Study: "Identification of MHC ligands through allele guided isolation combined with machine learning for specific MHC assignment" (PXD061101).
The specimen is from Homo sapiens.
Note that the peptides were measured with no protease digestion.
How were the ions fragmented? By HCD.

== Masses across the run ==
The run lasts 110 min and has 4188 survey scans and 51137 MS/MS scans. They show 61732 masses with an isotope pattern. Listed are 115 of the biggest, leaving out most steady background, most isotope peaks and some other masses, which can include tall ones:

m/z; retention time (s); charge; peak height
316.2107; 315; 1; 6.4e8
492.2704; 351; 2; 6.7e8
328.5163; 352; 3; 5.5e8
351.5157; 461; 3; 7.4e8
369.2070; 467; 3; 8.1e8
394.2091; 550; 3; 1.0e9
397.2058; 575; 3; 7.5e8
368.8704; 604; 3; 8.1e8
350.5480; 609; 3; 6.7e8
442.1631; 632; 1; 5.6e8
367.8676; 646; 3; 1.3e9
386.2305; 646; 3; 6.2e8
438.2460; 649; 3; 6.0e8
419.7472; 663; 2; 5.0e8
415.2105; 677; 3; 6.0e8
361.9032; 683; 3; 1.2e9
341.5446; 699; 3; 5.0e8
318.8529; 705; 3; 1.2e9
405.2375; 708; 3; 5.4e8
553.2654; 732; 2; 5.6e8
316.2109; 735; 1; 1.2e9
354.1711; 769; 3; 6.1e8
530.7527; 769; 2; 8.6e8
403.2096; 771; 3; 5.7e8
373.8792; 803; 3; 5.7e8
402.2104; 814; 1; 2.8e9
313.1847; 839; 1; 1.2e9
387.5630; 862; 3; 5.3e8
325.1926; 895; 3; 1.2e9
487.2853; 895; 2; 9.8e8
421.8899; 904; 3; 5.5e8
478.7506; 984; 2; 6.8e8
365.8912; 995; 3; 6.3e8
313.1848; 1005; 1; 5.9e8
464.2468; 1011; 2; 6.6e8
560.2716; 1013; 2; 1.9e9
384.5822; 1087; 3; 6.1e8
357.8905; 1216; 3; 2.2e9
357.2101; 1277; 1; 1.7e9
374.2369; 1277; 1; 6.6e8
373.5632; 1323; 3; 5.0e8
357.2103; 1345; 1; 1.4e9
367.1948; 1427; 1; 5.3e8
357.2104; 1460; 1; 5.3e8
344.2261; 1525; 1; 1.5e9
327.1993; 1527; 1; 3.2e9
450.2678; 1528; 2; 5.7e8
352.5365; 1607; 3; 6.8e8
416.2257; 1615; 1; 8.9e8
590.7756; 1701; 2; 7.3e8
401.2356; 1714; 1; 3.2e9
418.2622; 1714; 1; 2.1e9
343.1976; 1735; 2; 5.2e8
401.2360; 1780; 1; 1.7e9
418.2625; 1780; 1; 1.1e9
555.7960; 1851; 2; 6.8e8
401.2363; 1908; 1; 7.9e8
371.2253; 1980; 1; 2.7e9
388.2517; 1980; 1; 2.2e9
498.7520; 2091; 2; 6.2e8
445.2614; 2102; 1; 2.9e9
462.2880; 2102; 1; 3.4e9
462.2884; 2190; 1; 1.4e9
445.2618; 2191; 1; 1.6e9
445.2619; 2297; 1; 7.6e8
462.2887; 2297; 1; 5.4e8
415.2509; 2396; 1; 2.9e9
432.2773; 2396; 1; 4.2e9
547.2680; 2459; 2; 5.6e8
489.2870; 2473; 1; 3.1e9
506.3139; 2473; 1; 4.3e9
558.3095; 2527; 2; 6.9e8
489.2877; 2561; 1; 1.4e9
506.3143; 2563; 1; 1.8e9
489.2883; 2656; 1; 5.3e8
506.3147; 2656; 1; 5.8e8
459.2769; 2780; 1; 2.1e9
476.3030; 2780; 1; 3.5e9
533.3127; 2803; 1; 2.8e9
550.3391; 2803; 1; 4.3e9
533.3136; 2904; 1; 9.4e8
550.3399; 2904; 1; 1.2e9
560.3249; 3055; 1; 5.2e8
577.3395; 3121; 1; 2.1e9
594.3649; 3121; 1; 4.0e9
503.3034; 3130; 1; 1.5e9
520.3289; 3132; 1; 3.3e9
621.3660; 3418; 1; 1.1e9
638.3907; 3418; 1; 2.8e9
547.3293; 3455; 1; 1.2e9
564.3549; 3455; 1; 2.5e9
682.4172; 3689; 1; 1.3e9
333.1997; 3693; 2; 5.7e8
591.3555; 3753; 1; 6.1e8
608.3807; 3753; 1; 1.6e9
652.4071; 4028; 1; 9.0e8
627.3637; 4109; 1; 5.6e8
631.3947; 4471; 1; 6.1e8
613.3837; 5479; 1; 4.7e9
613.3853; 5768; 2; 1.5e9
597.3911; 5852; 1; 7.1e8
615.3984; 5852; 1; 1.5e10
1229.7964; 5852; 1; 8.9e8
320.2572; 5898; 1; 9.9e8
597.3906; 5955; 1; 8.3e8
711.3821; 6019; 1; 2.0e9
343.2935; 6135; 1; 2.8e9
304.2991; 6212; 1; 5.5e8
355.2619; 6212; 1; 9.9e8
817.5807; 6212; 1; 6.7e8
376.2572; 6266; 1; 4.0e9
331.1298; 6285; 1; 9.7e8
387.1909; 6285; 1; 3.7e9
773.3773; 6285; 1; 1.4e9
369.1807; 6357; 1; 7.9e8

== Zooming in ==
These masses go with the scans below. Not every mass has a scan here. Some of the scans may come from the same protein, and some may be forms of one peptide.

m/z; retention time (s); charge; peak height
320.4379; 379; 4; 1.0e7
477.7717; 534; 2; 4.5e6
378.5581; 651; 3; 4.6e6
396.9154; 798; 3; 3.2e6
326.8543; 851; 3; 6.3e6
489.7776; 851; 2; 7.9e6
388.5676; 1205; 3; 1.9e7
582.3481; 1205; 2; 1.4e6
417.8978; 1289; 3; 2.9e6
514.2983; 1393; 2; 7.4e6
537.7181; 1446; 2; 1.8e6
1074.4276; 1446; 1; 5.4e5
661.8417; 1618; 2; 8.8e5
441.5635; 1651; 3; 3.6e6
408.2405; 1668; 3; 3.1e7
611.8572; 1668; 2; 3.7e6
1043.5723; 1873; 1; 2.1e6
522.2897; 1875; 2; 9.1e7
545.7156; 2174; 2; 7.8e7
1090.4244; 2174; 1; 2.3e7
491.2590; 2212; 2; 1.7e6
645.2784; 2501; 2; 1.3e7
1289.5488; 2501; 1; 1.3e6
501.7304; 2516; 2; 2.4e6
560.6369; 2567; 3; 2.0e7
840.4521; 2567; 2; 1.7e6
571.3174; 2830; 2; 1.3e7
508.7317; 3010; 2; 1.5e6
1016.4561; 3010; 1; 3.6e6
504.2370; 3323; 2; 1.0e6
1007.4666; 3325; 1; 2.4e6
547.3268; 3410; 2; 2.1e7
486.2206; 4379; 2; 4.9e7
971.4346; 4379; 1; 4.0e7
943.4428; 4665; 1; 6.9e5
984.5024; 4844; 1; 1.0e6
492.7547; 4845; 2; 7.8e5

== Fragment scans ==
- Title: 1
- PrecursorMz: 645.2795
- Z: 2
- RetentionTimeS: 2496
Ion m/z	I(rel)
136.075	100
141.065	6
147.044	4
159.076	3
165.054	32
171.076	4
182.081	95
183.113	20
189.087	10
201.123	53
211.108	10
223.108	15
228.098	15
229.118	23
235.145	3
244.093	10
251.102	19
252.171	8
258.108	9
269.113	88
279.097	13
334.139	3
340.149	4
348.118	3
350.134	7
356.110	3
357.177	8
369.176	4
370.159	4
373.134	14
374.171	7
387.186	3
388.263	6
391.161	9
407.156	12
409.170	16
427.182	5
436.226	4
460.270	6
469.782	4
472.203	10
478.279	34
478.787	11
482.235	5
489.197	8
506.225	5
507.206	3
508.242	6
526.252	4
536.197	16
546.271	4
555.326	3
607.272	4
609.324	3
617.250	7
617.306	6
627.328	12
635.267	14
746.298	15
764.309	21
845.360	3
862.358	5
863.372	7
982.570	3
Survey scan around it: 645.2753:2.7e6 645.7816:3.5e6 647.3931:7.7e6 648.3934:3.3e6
Assignments: immonium Y at 136.075 | internal GT-H2O at 141.065 | internal GT at 159.076 | internal TS-H2O at 171.076 | y1+ at 182.081 | internal TS at 189.087 | a2+ at 201.123 | b2-H2O+ at 211.108 | b2+ at 229.118 | internal DQ at 244.093 | y2-H2O+ at 251.102 | internal QE at 258.108 | y2+ at 269.113 | internal YD at 279.097 | internal QEV at 357.177 | y3+ at 370.159 | internal DQE at 373.134 | b3-H2O+ at 374.171 | internal EVGT at 387.186 | internal YDQ at 407.156 | y4-H2O+ at 409.170 | y4+ at 427.182 | internal DQEV at 472.203 | b4-H2O+ at 489.197 | internal VYDQ at 506.225 | b4+ at 507.206 | y5-H2O+ at 508.242 | y5+ at 526.252 | internal YDQE at 536.197 | a5+ at 607.272 | b5+ at 635.267 | b6-H2O+ at 746.298 | b6+ at 764.309 | b7-H2O+ at 845.360 | b7+ at 863.372
Assignment: EVYDQEVGTSY [99%]

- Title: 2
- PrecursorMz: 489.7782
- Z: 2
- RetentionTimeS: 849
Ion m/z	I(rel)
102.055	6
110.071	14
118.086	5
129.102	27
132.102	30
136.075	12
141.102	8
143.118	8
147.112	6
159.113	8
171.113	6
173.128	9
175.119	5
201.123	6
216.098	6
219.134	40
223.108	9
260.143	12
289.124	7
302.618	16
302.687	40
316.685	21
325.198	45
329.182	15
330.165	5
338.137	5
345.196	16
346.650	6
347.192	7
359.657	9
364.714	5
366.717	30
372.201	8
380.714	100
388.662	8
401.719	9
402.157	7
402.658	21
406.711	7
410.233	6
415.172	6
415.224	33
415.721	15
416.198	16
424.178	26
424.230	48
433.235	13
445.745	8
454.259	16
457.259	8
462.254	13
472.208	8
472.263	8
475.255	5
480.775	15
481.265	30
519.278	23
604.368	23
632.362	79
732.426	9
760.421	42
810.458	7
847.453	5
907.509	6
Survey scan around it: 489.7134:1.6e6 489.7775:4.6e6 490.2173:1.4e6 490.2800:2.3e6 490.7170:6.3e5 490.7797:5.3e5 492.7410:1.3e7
Assignments: immonium H at 110.071 | y1+ at 132.102 | a2+ at 141.102 | internal GL-CO at 143.118 | internal GL at 171.113 | y2-H2O+ at 201.123 | internal QS at 216.098 | y2+ at 219.134 | b5++ at 260.143 | b6++ at 316.685 | b3+ at 325.198 | y3-H2O+ at 329.182 | y3-NH3+ at 330.165 | y3+ at 347.192 | b7-NH3++ at 372.201 | b7++ at 380.714 | b8-H2O++ at 415.224 | b8-NH3++ at 415.721 | b8++ at 424.230 | y8-NH3++ at 445.745 | y8++ at 454.259 | b4+ at 462.254 | precursor-H2O++ at 480.775 | precursor-NH3++ at 481.265 | b5+ at 519.278 | a6+ at 604.368 | b6+ at 632.362 | a7+ at 732.426 | b7+ at 760.421 | y7+ at 810.458 | b8+ at 847.453 | y8+ at 907.509
Assignment: APRHGLQSL [99%]

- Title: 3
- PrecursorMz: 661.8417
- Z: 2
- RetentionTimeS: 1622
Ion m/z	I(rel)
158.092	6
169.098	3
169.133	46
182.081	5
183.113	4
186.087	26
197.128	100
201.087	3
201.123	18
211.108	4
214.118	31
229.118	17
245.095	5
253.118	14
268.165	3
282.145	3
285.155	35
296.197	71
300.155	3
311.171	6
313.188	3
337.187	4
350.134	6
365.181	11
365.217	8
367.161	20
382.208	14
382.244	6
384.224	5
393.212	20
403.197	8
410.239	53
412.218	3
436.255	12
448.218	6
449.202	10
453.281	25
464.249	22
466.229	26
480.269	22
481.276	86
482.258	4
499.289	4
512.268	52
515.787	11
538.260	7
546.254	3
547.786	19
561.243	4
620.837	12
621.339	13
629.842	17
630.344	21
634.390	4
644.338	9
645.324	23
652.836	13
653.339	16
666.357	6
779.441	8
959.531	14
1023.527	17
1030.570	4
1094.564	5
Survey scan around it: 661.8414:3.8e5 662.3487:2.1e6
Assignments: y1+ at 182.081 | a2+ at 201.123 | b2-H2O+ at 211.108 | b2+ at 229.118 | internal VAP at 268.165 | b3-H2O+ at 282.145 | b3+ at 300.155 | b7++ at 393.212 | y8-CH4SO++ at 480.269 | y8++ at 512.268 | y9-CH4SO++ at 515.787 | y4+ at 538.260 | y9++ at 547.786 | precursor-CH4SO++ at 629.842 | precursor-CH4SO++ isotope at 630.344 | precursor-H2O++ at 652.836 | precursor-H2O++ isotope at 653.339 | y5+ at 666.357 | y6+ at 779.441 | y8-CH4SO+ at 959.531 | y8+ at 1023.527 | y9-CH4SO+ at 1030.570 | y9+ at 1094.564
Assignment: EVAPM[+15.9949]LKAREY [99%]

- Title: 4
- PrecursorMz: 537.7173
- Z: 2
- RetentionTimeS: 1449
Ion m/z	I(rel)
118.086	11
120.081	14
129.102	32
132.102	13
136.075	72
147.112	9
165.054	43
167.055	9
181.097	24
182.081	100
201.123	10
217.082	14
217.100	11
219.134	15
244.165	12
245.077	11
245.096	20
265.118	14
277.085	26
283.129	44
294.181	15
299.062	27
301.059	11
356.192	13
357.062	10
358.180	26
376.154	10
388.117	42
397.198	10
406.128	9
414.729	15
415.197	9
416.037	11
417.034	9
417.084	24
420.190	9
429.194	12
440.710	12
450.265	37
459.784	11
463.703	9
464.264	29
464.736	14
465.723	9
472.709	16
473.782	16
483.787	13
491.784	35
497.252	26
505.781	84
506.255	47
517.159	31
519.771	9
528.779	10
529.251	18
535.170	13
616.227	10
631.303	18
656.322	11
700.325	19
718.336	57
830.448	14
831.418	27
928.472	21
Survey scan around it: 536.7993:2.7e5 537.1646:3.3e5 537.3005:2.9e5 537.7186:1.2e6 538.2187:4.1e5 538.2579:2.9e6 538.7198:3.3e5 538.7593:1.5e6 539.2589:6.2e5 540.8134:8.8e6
Assignments: immonium Y at 136.075 | y1+ at 182.081 | y2-H2O+ at 265.118 | y2+ at 283.129 | internal M[+15.9949]EV at 376.154 | b3-H2O+ at 388.117 | b3+ at 406.128 | b4-H2O+ at 517.159 | b4+ at 535.170 | b5-H2O+ at 616.227
Assignment: EEM[+15.9949]EVGTTY [99%]

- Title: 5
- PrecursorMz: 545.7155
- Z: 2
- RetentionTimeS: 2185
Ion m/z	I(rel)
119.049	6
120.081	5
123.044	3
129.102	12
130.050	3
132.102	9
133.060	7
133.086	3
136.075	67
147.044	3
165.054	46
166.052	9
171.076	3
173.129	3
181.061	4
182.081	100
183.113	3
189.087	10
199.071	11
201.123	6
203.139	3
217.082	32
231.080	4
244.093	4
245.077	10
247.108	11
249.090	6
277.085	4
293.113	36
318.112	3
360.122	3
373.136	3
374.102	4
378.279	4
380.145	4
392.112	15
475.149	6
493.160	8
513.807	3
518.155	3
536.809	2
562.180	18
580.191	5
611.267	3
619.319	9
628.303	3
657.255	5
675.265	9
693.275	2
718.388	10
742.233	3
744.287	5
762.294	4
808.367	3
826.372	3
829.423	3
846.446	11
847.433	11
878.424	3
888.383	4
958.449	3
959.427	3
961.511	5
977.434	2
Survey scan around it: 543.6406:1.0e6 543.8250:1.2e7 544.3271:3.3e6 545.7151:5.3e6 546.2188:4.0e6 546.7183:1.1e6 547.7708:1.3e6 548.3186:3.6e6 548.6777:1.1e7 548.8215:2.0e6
Assignments: immonium Y at 136.075 | internal TS-H2O at 171.076 | internal SL-CO at 173.129 | y1+ at 182.081 | internal SL-H2O at 183.113 | internal TS at 189.087 | internal SL at 201.123 | a2+ at 217.082 | internal M[+15.9949]T-H2O at 231.080 | b2+ at 245.077 | internal M[+15.9949]T at 249.090 | internal EM[+15.9949] at 277.085 | y2-H2O+ at 293.113 | b3-H2O+ at 374.102 | y3-H2O+ at 380.145 | b3+ at 392.112 | b4-H2O+ at 475.149 | b4+ at 493.160 | b5-H2O+ at 562.180 | b5+ at 580.191 | b6-H2O+ at 675.265 | b6+ at 693.275 | b7-H2O+ at 762.294
Assignment: DEM[+15.9949]TSLSEY [99%]

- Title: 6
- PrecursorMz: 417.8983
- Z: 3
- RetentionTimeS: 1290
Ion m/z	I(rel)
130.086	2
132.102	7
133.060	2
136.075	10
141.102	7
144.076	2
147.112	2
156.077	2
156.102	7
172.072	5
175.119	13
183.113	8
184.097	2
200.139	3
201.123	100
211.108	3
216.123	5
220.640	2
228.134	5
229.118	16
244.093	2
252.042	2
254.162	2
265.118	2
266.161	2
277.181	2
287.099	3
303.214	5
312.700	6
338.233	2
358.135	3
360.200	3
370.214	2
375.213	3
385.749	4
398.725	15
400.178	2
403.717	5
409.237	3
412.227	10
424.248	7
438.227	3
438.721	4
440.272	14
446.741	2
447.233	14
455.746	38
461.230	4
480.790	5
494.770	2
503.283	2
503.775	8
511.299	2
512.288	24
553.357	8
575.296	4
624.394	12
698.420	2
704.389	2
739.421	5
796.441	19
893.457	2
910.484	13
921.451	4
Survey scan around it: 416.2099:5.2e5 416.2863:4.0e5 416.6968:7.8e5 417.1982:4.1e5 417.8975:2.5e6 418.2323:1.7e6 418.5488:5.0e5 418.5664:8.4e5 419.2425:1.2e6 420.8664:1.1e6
Assignments: internal NG-CO at 144.076 | internal NG at 172.072 | y1+ at 175.119 | internal IN-CO at 200.139 | a2+ at 201.123 | b2-H2O+ at 211.108 | y3++ at 220.640 | internal IN at 228.134 | b2+ at 229.118 | internal GDA at 244.093 | internal HK at 266.161 | y4++ at 277.181 | internal NGD at 287.099 | y2+ at 303.214 | y5++ at 312.700 | internal NGDA at 358.135 | y6++ at 370.214 | y7++ at 398.725 | y3+ at 440.272 | y8-H2O++ at 446.741 | y8-NH3++ at 447.233 | y8++ at 455.746 | y9-H2O++ at 503.283 | y9-NH3++ at 503.775 | y9++ at 512.288 | y4+ at 553.357 | y5+ at 624.394 | y6+ at 739.421 | y7+ at 796.441 | y8-NH3+ at 893.457 | y8+ at 910.484
Assignment: DIINGDAIHKR [99%]

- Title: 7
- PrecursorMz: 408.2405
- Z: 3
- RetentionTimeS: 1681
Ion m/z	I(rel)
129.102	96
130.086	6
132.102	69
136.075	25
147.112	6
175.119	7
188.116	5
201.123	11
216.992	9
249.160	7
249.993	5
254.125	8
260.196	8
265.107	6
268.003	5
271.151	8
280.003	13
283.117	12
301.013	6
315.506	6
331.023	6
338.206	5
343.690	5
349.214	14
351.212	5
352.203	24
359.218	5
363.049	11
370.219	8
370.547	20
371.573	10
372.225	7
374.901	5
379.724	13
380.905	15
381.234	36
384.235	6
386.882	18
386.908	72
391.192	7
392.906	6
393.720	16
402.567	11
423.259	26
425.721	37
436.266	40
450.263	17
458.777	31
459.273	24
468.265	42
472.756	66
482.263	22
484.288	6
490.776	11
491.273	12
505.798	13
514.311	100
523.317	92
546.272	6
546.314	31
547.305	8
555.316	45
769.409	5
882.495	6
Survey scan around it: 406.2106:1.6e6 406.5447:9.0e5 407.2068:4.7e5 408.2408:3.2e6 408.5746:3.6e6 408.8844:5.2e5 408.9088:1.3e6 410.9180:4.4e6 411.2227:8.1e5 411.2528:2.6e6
Assignments: y1+ at 132.102 | immonium Y at 136.075 | b2-NH3+ at 254.125 | y2+ at 260.196 | b2+ at 271.151 | b5-NH3++ at 343.690 | b5++ at 352.203 | b3+ at 384.235 | precursor-CH4SO+++ at 386.908 | precursor-NH3+++ at 402.567 | b6++ at 425.721 | b7++ at 482.263 | b8++ at 546.314
Assignment: NRIYRM[+15.9949]IKL [99%]

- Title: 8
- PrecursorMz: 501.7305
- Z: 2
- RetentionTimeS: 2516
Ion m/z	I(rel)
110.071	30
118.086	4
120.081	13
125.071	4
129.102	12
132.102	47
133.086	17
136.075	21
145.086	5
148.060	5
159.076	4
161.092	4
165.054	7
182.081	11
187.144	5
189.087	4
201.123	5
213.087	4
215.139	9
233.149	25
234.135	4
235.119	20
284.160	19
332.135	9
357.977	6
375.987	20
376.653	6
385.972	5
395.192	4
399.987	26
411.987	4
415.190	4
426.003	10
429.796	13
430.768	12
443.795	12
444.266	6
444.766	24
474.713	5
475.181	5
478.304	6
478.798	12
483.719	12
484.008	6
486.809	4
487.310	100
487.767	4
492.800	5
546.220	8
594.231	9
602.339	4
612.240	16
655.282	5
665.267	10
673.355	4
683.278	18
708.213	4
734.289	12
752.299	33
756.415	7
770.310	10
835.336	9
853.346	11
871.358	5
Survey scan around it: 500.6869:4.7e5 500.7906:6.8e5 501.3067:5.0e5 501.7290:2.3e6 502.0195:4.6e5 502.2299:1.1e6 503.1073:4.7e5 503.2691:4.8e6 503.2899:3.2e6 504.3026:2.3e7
Assignments: immonium H at 110.071 | immonium F at 120.081 | y1+ at 132.102 | y2-H2O+ at 215.139 | y2+ at 233.149 | b2+ at 235.119 | b3-H2O+ at 332.135 | b7-H2O++ at 376.653 | internal PDFD at 475.181 | internal PDFDA at 546.220 | b5-H2O+ at 594.231 | b5+ at 612.240 | a6+ at 655.282 | b6-H2O+ at 665.267 | b6+ at 683.278 | b7-H2O+ at 752.299 | b7+ at 770.310 | b8-H2O+ at 853.346 | b8+ at 871.358
Assignment: HPDFDASTL [99%]

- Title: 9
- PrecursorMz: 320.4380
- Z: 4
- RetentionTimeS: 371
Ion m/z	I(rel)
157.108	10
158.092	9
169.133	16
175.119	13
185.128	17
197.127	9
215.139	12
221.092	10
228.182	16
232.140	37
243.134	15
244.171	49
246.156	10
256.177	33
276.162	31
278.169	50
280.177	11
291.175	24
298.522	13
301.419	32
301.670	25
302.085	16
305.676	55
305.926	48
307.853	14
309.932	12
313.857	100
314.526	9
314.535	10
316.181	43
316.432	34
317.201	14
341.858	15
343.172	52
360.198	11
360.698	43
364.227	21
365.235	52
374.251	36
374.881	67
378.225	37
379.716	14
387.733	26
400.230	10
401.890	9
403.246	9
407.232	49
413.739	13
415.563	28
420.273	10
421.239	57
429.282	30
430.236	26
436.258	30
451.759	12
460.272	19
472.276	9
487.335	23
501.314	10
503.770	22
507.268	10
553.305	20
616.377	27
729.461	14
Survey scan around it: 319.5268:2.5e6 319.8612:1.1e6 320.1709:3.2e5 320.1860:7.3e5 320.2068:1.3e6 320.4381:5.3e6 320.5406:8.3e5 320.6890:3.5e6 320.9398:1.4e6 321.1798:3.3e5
Assignments: y1-H2O+ at 157.108 | y1-NH3+ at 158.092 | y1+ at 175.119 | a2+ at 228.182 | y2+ at 232.140 | b2+ at 256.177 | b4++ at 280.177 | precursor-NH3++++ at 316.181 | precursor-NH3++++ isotope at 316.432 | y8+++ at 341.858 | y3-NH3+ at 343.172 | y3+ at 360.198 | y6++ at 360.698 | y9+++ at 374.881 | b6-NH3++ at 378.225 | b3+ at 403.246 | y7-NH3++ at 430.236 | b7-NH3++ at 451.759 | b7++ at 460.272 | y8-NH3++ at 503.770 | y4+ at 507.268 | y9-NH3++ at 553.305
Assignment: RVFRGRFQGR [99%]

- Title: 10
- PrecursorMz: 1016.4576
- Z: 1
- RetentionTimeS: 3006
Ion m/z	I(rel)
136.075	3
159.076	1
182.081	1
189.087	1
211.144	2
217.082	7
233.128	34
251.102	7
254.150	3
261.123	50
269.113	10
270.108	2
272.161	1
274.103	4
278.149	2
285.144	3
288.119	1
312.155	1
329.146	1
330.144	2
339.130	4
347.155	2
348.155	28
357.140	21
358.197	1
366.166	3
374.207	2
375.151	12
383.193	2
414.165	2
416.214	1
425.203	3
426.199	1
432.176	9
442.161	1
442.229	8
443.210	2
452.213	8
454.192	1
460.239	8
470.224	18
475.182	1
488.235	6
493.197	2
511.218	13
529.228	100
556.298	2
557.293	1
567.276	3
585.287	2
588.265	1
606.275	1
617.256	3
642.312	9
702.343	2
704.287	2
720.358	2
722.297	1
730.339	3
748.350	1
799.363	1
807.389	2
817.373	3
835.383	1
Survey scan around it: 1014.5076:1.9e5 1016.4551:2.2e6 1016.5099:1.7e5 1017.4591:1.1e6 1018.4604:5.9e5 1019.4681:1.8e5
Assignments: immonium Y at 136.075 | internal GT at 159.076 | y1+ at 182.081 | a2+ at 189.087 | internal LP at 211.144 | b2+ at 217.082 | internal PY-CO at 233.128 | y2-H2O+ at 251.102 | internal GTL-H2O at 254.150 | internal PY at 261.123 | y2+ at 269.113 | internal EGT-H2O at 270.108 | internal GTL at 272.161 | b3+ at 274.103 | internal EGT at 288.119 | internal PYS-H2O at 330.144 | a4+ at 347.155 | internal PYS at 348.155 | b4-H2O+ at 357.140 | internal LPY at 374.207 | b4+ at 375.151 | y3-H2O+ at 414.165 | y3+ at 432.176 | a5+ at 460.239 | b5-H2O+ at 470.224 | b5+ at 488.235 | y4-H2O+ at 511.218 | y4+ at 529.228 | a6+ at 557.293 | b6-H2O+ at 567.276 | b6+ at 585.287 | y5+ at 642.312 | a7+ at 720.358 | b7-H2O+ at 730.339 | b7+ at 748.350 | a8+ at 807.389 | b8-H2O+ at 817.373 | b8+ at 835.383
Assignment: SEGTLPYSY [99%]

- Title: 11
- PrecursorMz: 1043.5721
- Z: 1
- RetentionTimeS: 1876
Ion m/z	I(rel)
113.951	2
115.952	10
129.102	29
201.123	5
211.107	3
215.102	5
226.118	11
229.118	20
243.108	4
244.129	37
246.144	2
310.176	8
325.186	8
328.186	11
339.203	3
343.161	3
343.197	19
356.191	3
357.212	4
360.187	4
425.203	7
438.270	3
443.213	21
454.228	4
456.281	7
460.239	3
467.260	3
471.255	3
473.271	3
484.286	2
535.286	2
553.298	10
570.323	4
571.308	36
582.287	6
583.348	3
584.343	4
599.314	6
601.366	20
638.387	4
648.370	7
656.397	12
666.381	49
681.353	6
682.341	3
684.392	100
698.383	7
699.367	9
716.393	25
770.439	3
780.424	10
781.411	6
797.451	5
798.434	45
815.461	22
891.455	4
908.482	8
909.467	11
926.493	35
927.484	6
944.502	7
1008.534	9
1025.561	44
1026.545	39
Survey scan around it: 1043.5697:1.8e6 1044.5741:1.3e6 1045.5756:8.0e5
Assignments: a2+ at 201.123 | internal VD at 215.102 | b2+ at 229.118 | internal NQ at 243.108 | internal DK at 244.129 | y2+ at 246.144 | b3+ at 328.186 | internal VDK at 343.197 | internal INQ at 356.191 | internal DKI at 357.212 | y3+ at 360.187 | b4-H2O+ at 425.203 | b4+ at 443.213 | internal VDKI at 456.281 | internal DKIN at 471.255 | y4+ at 473.271 | internal KINQ at 484.286 | b5-H2O+ at 553.298 | b5+ at 571.308 | y5-NH3+ at 584.343 | y5+ at 601.366 | a6+ at 656.397 | b6-H2O+ at 666.381 | b6+ at 684.392 | y6-H2O+ at 698.383 | y6-NH3+ at 699.367 | y6+ at 716.393 | a7+ at 770.439 | b7-H2O+ at 780.424 | b7-NH3+ at 781.411 | y7-H2O+ at 797.451 | b7+ at 798.434 | y7+ at 815.461 | b8-H2O+ at 908.482 | b8-NH3+ at 909.467 | b8+ at 926.493 | precursor-H2O+ at 1025.561 | precursor-NH3+ at 1026.545
Assignment: EVVDKINQV [99%]

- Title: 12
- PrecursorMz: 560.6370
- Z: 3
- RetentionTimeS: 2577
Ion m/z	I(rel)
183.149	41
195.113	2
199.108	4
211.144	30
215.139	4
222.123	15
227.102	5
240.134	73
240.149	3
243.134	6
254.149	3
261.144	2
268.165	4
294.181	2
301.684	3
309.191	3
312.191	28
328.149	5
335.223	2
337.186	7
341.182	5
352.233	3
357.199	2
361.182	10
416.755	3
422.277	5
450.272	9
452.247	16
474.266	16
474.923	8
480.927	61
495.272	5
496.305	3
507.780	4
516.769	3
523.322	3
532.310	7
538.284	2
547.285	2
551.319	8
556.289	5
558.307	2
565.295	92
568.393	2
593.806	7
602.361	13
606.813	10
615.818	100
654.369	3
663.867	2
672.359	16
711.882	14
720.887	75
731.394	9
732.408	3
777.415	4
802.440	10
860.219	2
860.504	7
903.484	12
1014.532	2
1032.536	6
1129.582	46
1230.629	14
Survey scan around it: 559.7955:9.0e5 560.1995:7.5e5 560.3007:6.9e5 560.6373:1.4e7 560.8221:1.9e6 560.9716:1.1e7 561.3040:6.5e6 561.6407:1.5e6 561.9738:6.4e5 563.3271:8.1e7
Assignments: internal PI-CO at 183.149 | internal TP at 199.108 | internal PI at 211.144 | internal IT at 215.139 | b2-H2O+ at 222.123 | internal PE at 227.102 | b2+ at 240.134 | internal PIT-H2O at 294.181 | y5++ at 301.684 | a3+ at 309.191 | internal PIT at 312.191 | internal TPE at 328.149 | b3+ at 337.186 | y6-H2O++ at 357.199 | y3+ at 361.182 | a4+ at 422.277 | b4+ at 450.272 | y8++ at 452.247 | y4+ at 474.266 | y13+++ at 480.927 | y9++ at 516.769 | a5+ at 523.322 | internal PITPE at 538.284 | b5+ at 551.319 | y10-H2O++ at 556.289 | y10++ at 565.295 | y5+ at 602.361 | y11-H2O++ at 606.813 | y11++ at 615.818 | y12++ at 672.359 | y13-H2O++ at 711.882 | y13++ at 720.887 | b7+ at 777.415 | y7+ at 802.440 | y8+ at 903.484 | y9+ at 1032.536 | y10+ at 1129.582 | y11+ at 1230.629
Assignment: [-17.0265]-QKPITPETAEKLARD [99%]

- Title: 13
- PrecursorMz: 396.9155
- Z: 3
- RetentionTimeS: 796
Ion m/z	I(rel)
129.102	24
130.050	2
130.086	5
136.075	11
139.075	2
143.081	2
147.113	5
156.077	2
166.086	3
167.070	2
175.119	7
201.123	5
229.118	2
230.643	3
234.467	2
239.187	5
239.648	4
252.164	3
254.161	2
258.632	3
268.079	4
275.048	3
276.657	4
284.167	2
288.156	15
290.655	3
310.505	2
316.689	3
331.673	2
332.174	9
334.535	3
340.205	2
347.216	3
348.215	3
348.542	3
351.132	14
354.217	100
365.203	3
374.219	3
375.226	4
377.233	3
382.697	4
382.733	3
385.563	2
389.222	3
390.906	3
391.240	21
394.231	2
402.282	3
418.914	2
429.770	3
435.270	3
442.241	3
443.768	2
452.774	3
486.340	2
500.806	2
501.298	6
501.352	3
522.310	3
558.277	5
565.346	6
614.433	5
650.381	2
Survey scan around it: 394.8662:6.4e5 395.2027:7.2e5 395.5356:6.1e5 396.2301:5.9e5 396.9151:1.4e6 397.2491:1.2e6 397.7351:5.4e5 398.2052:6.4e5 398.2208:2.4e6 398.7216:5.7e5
Assignments: y1-H2O+ at 129.102 | y1-NH3+ at 130.086 | y1+ at 147.113 | b3++ at 230.643 | b4++ at 288.156 | precursor-NH3+++ at 391.240 | b6++ at 394.231 | y3+ at 402.282 | b7++ at 443.768 | y4+ at 501.352 | b4-NH3+ at 558.277 | y5+ at 614.433
Assignment: RFRDIVVRK [99%]

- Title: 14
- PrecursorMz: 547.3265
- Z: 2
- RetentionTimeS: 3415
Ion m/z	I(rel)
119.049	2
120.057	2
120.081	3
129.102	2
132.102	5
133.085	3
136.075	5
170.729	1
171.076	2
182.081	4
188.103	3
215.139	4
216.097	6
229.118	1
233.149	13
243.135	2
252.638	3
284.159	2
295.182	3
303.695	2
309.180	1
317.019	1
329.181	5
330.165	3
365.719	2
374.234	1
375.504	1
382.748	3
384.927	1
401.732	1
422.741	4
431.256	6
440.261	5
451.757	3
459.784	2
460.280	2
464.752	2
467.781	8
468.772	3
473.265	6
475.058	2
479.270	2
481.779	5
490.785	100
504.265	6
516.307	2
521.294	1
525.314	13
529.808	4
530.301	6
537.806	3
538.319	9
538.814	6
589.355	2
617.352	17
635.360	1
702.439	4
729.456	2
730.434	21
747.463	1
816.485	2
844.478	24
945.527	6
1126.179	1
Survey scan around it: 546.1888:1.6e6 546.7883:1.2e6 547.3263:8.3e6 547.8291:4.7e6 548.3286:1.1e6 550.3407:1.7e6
Assignments: y1+ at 132.102 | internal NT-CO at 188.103 | y2-H2O+ at 215.139 | internal NT at 216.097 | y2+ at 233.149 | b4-NH3++ at 252.638 | b5-NH3++ at 309.180 | y3-H2O+ at 329.181 | y3-NH3+ at 330.165 | b6-NH3++ at 365.719 | b6++ at 374.234 | b7-NH3++ at 422.741 | b7++ at 431.256 | y4+ at 460.280 | b8-NH3++ at 473.265 | b8++ at 481.779 | b4-NH3+ at 504.265 | b4+ at 521.294 | precursor-H2O++ at 538.319 | precursor-NH3++ at 538.814 | b5-NH3+ at 617.352 | y6+ at 729.456 | b6-NH3+ at 730.434 | b6+ at 747.463 | b7-NH3+ at 844.478 | b8-NH3+ at 945.527
Assignment: [-17.0265]-QPRRLLNTL [95%]

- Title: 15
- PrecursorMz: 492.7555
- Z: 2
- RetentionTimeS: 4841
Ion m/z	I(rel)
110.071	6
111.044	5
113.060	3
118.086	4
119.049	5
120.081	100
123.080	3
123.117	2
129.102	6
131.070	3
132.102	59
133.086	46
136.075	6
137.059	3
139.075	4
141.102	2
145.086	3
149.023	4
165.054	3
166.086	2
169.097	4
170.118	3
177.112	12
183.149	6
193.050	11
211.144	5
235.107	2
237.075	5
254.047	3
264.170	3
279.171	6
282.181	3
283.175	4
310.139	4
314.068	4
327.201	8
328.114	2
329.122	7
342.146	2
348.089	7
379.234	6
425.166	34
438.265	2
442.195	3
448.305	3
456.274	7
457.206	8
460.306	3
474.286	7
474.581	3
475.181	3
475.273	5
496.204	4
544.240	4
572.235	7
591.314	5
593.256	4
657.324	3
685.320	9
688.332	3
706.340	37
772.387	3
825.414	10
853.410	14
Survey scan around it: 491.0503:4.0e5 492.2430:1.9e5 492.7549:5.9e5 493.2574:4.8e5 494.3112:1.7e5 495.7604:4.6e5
Assignments: immonium F at 120.081 | y1+ at 132.102 | internal PA-CO at 141.102 | internal PA at 169.097 | a2+ at 183.149 | b2+ at 211.144 | b3-H2O+ at 264.170 | y2+ at 279.171 | b3+ at 282.181 | internal PPD at 310.139 | internal PDD at 328.114 | b4+ at 379.234 | internal PPDD at 425.166 | internal PDDF at 475.181 | internal PPDDF at 572.235 | b6+ at 591.314 | internal PAPPDD at 593.256 | y6-H2O+ at 685.320 | b7-H2O+ at 688.332 | b7+ at 706.340 | a8+ at 825.414 | b8+ at 853.410
Assignment: LPAPPDDFL [99%]

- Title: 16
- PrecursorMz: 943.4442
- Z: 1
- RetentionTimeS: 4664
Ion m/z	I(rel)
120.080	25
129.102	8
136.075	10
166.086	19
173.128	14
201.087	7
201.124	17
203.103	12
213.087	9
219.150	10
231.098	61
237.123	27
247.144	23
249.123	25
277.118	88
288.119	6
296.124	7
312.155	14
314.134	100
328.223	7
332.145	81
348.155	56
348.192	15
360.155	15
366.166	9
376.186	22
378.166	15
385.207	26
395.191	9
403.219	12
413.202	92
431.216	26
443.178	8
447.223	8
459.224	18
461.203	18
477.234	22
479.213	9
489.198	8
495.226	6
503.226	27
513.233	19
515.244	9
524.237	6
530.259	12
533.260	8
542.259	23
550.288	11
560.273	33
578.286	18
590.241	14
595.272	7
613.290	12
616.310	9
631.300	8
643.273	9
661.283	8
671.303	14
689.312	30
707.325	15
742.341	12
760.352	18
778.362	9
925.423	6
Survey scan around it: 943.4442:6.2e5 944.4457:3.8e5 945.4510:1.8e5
Assignments: immonium F at 120.080 | y1+ at 166.086 | a2+ at 203.103 | b2+ at 231.098 | y2+ at 237.123 | b3+ at 332.145 | y3-H2O+ at 348.155 | internal TVF at 348.192 | y3+ at 366.166 | internal VFE at 376.186 | a4+ at 403.219 | b4-H2O+ at 413.202 | b4+ at 431.216 | internal VFEA at 447.223 | internal ETVF at 477.234 | y4-H2O+ at 495.226 | y4+ at 513.233 | a5+ at 550.288 | b5-H2O+ at 560.273 | b5+ at 578.286 | b6-H2O+ at 689.312 | b6+ at 707.325 | b7-H2O+ at 760.352 | b7+ at 778.362 | precursor-H2O+ at 925.423
Assignment: TETVFEAF [99%]

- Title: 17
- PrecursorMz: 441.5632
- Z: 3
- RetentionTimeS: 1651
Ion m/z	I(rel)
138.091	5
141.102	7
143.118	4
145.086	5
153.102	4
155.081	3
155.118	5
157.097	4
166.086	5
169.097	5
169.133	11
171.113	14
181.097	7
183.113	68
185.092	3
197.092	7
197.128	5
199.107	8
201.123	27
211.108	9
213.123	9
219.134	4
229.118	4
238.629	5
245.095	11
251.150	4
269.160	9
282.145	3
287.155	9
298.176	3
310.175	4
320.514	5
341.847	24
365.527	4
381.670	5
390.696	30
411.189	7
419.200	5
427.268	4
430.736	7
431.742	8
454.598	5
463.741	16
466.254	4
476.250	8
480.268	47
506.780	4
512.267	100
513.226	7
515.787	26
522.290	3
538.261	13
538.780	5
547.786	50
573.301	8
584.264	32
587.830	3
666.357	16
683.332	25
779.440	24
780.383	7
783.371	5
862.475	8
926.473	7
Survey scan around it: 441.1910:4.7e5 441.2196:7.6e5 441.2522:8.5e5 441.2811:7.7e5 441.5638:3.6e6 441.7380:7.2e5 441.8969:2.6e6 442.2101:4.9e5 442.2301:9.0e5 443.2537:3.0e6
The same neutral mass as scan 3, in a different charge state and at about the same time. Recurring here: scan 3's b2+, y4+, y5+, y6+, y8++ and y9++.
Assignments: a2+ at 201.123 | b2-H2O+ at 211.108 | b2+ at 229.118 | b3-H2O+ at 282.145 | y8+++ at 341.847 | y9+++ at 365.527 | y7-CH4SO++ at 431.742 | y7++ at 463.741 | y8-CH4SO++ at 480.268 | b9++ at 506.780 | y8++ at 512.267 | y9-CH4SO++ at 515.787 | y4+ at 538.261 | y9-H2O++ at 538.780 | y9++ at 547.786 | y5+ at 666.357 | y6+ at 779.440 | y7-CH4SO+ at 862.475 | y7+ at 926.473
Assignment: EVAPM[+15.9949]LKAREY [99%]

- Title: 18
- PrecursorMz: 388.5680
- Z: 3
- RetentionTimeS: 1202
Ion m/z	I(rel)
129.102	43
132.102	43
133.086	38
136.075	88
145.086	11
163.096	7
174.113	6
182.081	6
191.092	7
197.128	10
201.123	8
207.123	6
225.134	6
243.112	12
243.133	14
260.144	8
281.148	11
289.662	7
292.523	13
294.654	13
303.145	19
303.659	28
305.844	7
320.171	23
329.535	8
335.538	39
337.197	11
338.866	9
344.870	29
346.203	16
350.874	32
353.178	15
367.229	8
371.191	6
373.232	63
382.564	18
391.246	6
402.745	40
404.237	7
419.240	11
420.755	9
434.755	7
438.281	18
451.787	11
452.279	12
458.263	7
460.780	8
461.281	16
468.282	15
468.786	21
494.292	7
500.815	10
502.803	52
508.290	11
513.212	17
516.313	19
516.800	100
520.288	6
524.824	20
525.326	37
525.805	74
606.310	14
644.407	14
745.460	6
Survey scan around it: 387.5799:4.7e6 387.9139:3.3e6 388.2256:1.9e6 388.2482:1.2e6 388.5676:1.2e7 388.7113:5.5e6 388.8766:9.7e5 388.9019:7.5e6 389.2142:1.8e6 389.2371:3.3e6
Assignments: y1+ at 132.102 | immonium Y at 136.075 | y2-H2O+ at 243.133 | b2-NH3+ at 303.145 | b2+ at 320.171 | y6++ at 373.232 | precursor-H2O+++ at 382.564 | a3+ at 391.246 | b6++ at 402.745 | b3+ at 419.240 | b7++ at 452.279 | y8++ at 500.815 | b8-NH3++ at 508.290 | y4+ at 516.313 | b8++ at 516.800 | b4+ at 520.288 | y5+ at 644.407 | y6+ at 745.460
Assignment: YRVTKRVEL [99%]

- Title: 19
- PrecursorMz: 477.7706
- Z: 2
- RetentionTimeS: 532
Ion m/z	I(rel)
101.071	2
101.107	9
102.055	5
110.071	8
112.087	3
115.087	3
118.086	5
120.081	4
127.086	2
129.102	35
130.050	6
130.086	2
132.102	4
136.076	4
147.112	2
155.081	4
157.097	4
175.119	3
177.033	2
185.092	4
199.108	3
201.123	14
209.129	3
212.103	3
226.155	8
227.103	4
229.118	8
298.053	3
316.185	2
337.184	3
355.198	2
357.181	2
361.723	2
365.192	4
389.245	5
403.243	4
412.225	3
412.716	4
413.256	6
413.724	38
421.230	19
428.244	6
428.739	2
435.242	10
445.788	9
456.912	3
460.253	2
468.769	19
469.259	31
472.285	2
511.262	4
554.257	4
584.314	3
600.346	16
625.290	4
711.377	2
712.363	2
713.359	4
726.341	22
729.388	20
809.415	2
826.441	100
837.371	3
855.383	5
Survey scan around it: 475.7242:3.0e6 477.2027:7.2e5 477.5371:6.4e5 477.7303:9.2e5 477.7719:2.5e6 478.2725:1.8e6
Assignments: immonium Q at 101.071 | a1+ at 101.107 | immonium E at 102.055 | immonium R-NH3 at 112.087 | y1+ at 132.102 | internal PS-CO at 157.097 | internal PS at 185.092 | internal PE-CO at 199.108 | y2-H2O+ at 201.123 | b2-NH3+ at 209.129 | b2+ at 226.155 | internal PE at 227.103 | y3+ at 316.185 | b3-H2O+ at 337.184 | b3+ at 355.198 | b7++ at 412.225 | y7++ at 413.724 | precursor-H2O++ at 468.769 | precursor-NH3++ at 469.259 | y4+ at 472.285 | internal PEQR at 511.262 | y5+ at 600.346 | y6-H2O+ at 711.377 | y6-NH3+ at 712.363 | y6+ at 729.388 | y7-NH3+ at 809.415 | y7+ at 826.441
Assignment: KPEQRPSL [99%]

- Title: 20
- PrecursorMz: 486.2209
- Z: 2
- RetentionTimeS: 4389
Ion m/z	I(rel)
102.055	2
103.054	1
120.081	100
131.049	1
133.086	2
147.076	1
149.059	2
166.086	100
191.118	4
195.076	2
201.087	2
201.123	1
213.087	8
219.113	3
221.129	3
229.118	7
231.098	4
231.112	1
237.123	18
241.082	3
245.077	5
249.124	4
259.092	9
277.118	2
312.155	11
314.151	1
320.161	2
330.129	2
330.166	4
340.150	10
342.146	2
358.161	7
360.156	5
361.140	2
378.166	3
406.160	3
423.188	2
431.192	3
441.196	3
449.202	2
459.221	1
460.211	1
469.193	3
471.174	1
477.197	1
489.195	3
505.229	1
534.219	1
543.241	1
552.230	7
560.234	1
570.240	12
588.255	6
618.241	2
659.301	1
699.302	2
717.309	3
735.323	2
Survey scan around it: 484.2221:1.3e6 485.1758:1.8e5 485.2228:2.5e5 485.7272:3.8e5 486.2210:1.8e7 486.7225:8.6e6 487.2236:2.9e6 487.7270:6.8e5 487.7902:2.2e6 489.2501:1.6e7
Assignments: a1+ at 102.055 | immonium F at 120.081 | y1+ at 166.086 | internal EV-CO at 201.123 | y2-H2O+ at 219.113 | internal TF-CO at 221.129 | internal EV at 229.118 | a2+ at 231.098 | internal TF-H2O at 231.112 | y2+ at 237.123 | b2-H2O+ at 241.082 | internal TF at 249.124 | b2+ at 259.092 | internal TFA at 320.161 | a3+ at 330.166 | b3-H2O+ at 340.150 | b3+ at 358.161 | internal ETF-H2O at 360.156 | internal ETF at 378.166 | internal ETFA at 449.202 | b4-H2O+ at 469.193 | b5-H2O+ at 570.240 | b5+ at 588.255 | b6-H2O+ at 717.309 | b6+ at 735.323
Assignment: EEVETFAF [85%]

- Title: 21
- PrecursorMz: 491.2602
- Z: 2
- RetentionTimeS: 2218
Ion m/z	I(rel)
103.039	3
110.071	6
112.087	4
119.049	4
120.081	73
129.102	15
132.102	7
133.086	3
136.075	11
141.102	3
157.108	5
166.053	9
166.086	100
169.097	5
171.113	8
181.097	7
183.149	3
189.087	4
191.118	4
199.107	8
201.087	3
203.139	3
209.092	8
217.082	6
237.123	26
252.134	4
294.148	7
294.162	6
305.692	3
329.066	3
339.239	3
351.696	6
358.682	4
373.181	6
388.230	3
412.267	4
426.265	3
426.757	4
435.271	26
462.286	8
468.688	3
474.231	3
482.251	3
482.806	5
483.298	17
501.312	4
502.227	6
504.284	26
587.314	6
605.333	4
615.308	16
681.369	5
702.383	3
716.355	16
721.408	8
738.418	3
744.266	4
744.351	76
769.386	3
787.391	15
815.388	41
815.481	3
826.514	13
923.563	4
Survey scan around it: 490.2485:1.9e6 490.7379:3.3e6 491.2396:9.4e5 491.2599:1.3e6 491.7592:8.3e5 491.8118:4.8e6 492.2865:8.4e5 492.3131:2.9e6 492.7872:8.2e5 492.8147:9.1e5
Assignments: y1+ at 166.053 | a2+ at 181.097 | b2+ at 209.092 | a3+ at 252.134 | y2+ at 294.148 | y5-H2O++ at 294.162 | y6++ at 351.696 | precursor-H2O++ at 482.251 | y4+ at 504.284 | y5+ at 605.333 | y6+ at 702.383
Assignment: [-17.0265]-QPAPTPLKM[+15.9949] [55%]

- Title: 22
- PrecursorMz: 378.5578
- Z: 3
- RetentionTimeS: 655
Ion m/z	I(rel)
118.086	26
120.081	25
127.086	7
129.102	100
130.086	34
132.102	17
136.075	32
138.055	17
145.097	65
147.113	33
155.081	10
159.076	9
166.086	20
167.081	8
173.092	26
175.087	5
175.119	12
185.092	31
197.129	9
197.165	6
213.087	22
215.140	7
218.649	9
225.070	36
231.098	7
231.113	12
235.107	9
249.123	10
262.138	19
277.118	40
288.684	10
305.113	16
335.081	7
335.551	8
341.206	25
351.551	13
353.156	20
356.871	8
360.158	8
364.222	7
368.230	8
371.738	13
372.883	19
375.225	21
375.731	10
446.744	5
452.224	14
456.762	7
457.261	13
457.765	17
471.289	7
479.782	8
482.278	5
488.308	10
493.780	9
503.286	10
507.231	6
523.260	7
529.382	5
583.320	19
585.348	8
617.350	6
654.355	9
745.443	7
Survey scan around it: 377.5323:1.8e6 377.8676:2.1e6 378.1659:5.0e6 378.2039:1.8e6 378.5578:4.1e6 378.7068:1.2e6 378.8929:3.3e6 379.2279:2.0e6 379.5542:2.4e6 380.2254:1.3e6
Assignments: y1-H2O+ at 129.102 | y1-NH3+ at 130.086 | y1+ at 147.113 | y2+ at 262.138 | y6-H2O++ at 364.222 | precursor-NH3+++ at 372.883 | y3+ at 375.225 | y7++ at 446.744 | y8-CH4SO++ at 471.289 | y4+ at 488.308 | y8++ at 503.286 | y5+ at 617.350 | y6+ at 745.443
Assignment: KLM[+15.9949]KEILDK [99%]

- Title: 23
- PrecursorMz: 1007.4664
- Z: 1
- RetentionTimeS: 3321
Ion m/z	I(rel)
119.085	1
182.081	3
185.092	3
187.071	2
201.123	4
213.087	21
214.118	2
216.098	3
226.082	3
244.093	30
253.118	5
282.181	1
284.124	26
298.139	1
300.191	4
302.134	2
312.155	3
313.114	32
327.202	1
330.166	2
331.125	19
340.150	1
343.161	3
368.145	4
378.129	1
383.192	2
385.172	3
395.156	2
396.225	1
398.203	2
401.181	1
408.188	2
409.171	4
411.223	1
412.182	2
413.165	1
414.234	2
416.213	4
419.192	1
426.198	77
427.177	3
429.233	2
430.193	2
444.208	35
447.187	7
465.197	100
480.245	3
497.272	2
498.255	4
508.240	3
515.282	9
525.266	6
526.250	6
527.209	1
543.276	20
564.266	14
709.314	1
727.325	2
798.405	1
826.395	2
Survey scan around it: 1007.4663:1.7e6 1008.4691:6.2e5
Assignments: y1+ at 182.081 | internal PD-CO at 185.092 | internal DA at 187.071 | internal SL at 201.123 | internal PD at 213.087 | a2+ at 216.098 | b2+ at 244.093 | y2+ at 253.118 | internal SLV-H2O at 282.181 | internal PDA at 284.124 | internal SLV at 300.191 | internal VPD at 312.155 | internal ESL at 330.166 | b3+ at 331.125 | y3+ at 368.145 | internal VPDA at 383.192 | a4+ at 416.213 | b4-H2O+ at 426.198 | b4-NH3+ at 427.177 | internal ESLV at 429.233 | b4+ at 444.208 | y4-H2O+ at 447.187 | y4+ at 465.197 | a5+ at 515.282 | b5-H2O+ at 525.266 | b5-NH3+ at 526.250 | b5+ at 543.276 | y5+ at 564.266 | b8+ at 826.395
Assignment: NESLVPDAY [99%]

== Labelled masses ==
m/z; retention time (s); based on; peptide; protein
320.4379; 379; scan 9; RVFRGRFQGR; TP53RK
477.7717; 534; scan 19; KPEQRPSL; SREBF1
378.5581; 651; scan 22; KLM[+15.9949]KEILDK; HSP90AB1 (or a close relative)
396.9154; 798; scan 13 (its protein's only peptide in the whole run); RFRDIVVRK; CDYL2 (rests on one peptide)
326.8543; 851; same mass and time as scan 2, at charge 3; APRHGLQSL; PRRC2A
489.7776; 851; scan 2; APRHGLQSL; PRRC2A
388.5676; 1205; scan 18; YRVTKRVEL; SYNRG
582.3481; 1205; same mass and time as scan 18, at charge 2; YRVTKRVEL; SYNRG
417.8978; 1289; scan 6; DIINGDAIHKR; SCAI
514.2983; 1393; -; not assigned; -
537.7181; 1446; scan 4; EEM[+15.9949]EVGTTY; MSH6
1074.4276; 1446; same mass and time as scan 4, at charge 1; EEM[+15.9949]EVGTTY; MSH6
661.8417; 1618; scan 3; EVAPM[+15.9949]LKAREY; KLHL21
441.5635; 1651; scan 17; EVAPM[+15.9949]LKAREY; KLHL21
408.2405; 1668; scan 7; NRIYRM[+15.9949]IKL; HSP90AB1 (or a close relative)
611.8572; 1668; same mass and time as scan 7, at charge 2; NRIYRM[+15.9949]IKL; HSP90AB1 (or a close relative)
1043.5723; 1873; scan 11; EVVDKINQV; SYNE2
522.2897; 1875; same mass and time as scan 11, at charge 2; EVVDKINQV; SYNE2
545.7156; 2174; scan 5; DEM[+15.9949]TSLSEY; HSP90AB1 (or a close relative)
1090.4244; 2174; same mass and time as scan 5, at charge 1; DEM[+15.9949]TSLSEY; HSP90AB1 (or a close relative)
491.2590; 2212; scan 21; [-17.0265]-QPAPTPLKM[+15.9949] (uncertain); SREBF1, if the peptide is right
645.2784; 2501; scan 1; EVYDQEVGTSY; MELTF
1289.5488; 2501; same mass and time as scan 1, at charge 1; EVYDQEVGTSY; MELTF
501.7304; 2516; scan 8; HPDFDASTL; MSH6
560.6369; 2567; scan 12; [-17.0265]-QKPITPETAEKLARD; CDC42
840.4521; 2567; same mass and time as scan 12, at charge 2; [-17.0265]-QKPITPETAEKLARD; CDC42
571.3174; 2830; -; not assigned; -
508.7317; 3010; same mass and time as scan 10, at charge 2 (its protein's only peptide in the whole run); SEGTLPYSY; PCDHGB1 (or a close relative) (rests on one peptide)
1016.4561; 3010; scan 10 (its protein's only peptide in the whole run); SEGTLPYSY; PCDHGB1 (or a close relative) (rests on one peptide)
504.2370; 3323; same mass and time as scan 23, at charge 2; NESLVPDAY; SYNRG
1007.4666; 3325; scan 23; NESLVPDAY; SYNRG
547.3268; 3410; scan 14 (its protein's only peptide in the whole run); [-17.0265]-QPRRLLNTL; USP1 (rests on one peptide)
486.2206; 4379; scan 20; EEVETFAF; HSP90AB1 (or a close relative)
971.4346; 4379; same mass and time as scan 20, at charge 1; EEVETFAF; HSP90AB1 (or a close relative)
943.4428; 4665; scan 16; TETVFEAF; TP53RK
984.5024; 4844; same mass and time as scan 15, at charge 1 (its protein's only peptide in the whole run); LPAPPDDFL; APBB1IP (rests on one peptide)
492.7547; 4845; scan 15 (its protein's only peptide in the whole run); LPAPPDDFL; APBB1IP (rests on one peptide)

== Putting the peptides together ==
- Scans 4 and 8: 2 peptides of DNA mismatch repair protein Msh6 (MSH6, P52701). These scans cover residues 206-214 and 388-396 of its 1360 residues.
- Scans 5, 7, 20 and 22: 4 peptides of Heat shock protein HSP 90-beta (HSP90AB1, P08238). These scans cover residues 10-17, 464-472, 565-573 and 678-686 of its 724 residues. Each could also come from a close relative.
- Scans 9 and 16: 2 peptides of EKC/KEOPS complex subunit TP53RK (TP53RK, Q96S44). These scans cover residues 46-55 and 214-221 of its 253 residues.
- Scans 18 and 23: 2 peptides of Synergin gamma (SYNRG, Q9UMZ2). These scans cover residues 295-303 and 1178-1186 of its 1314 residues.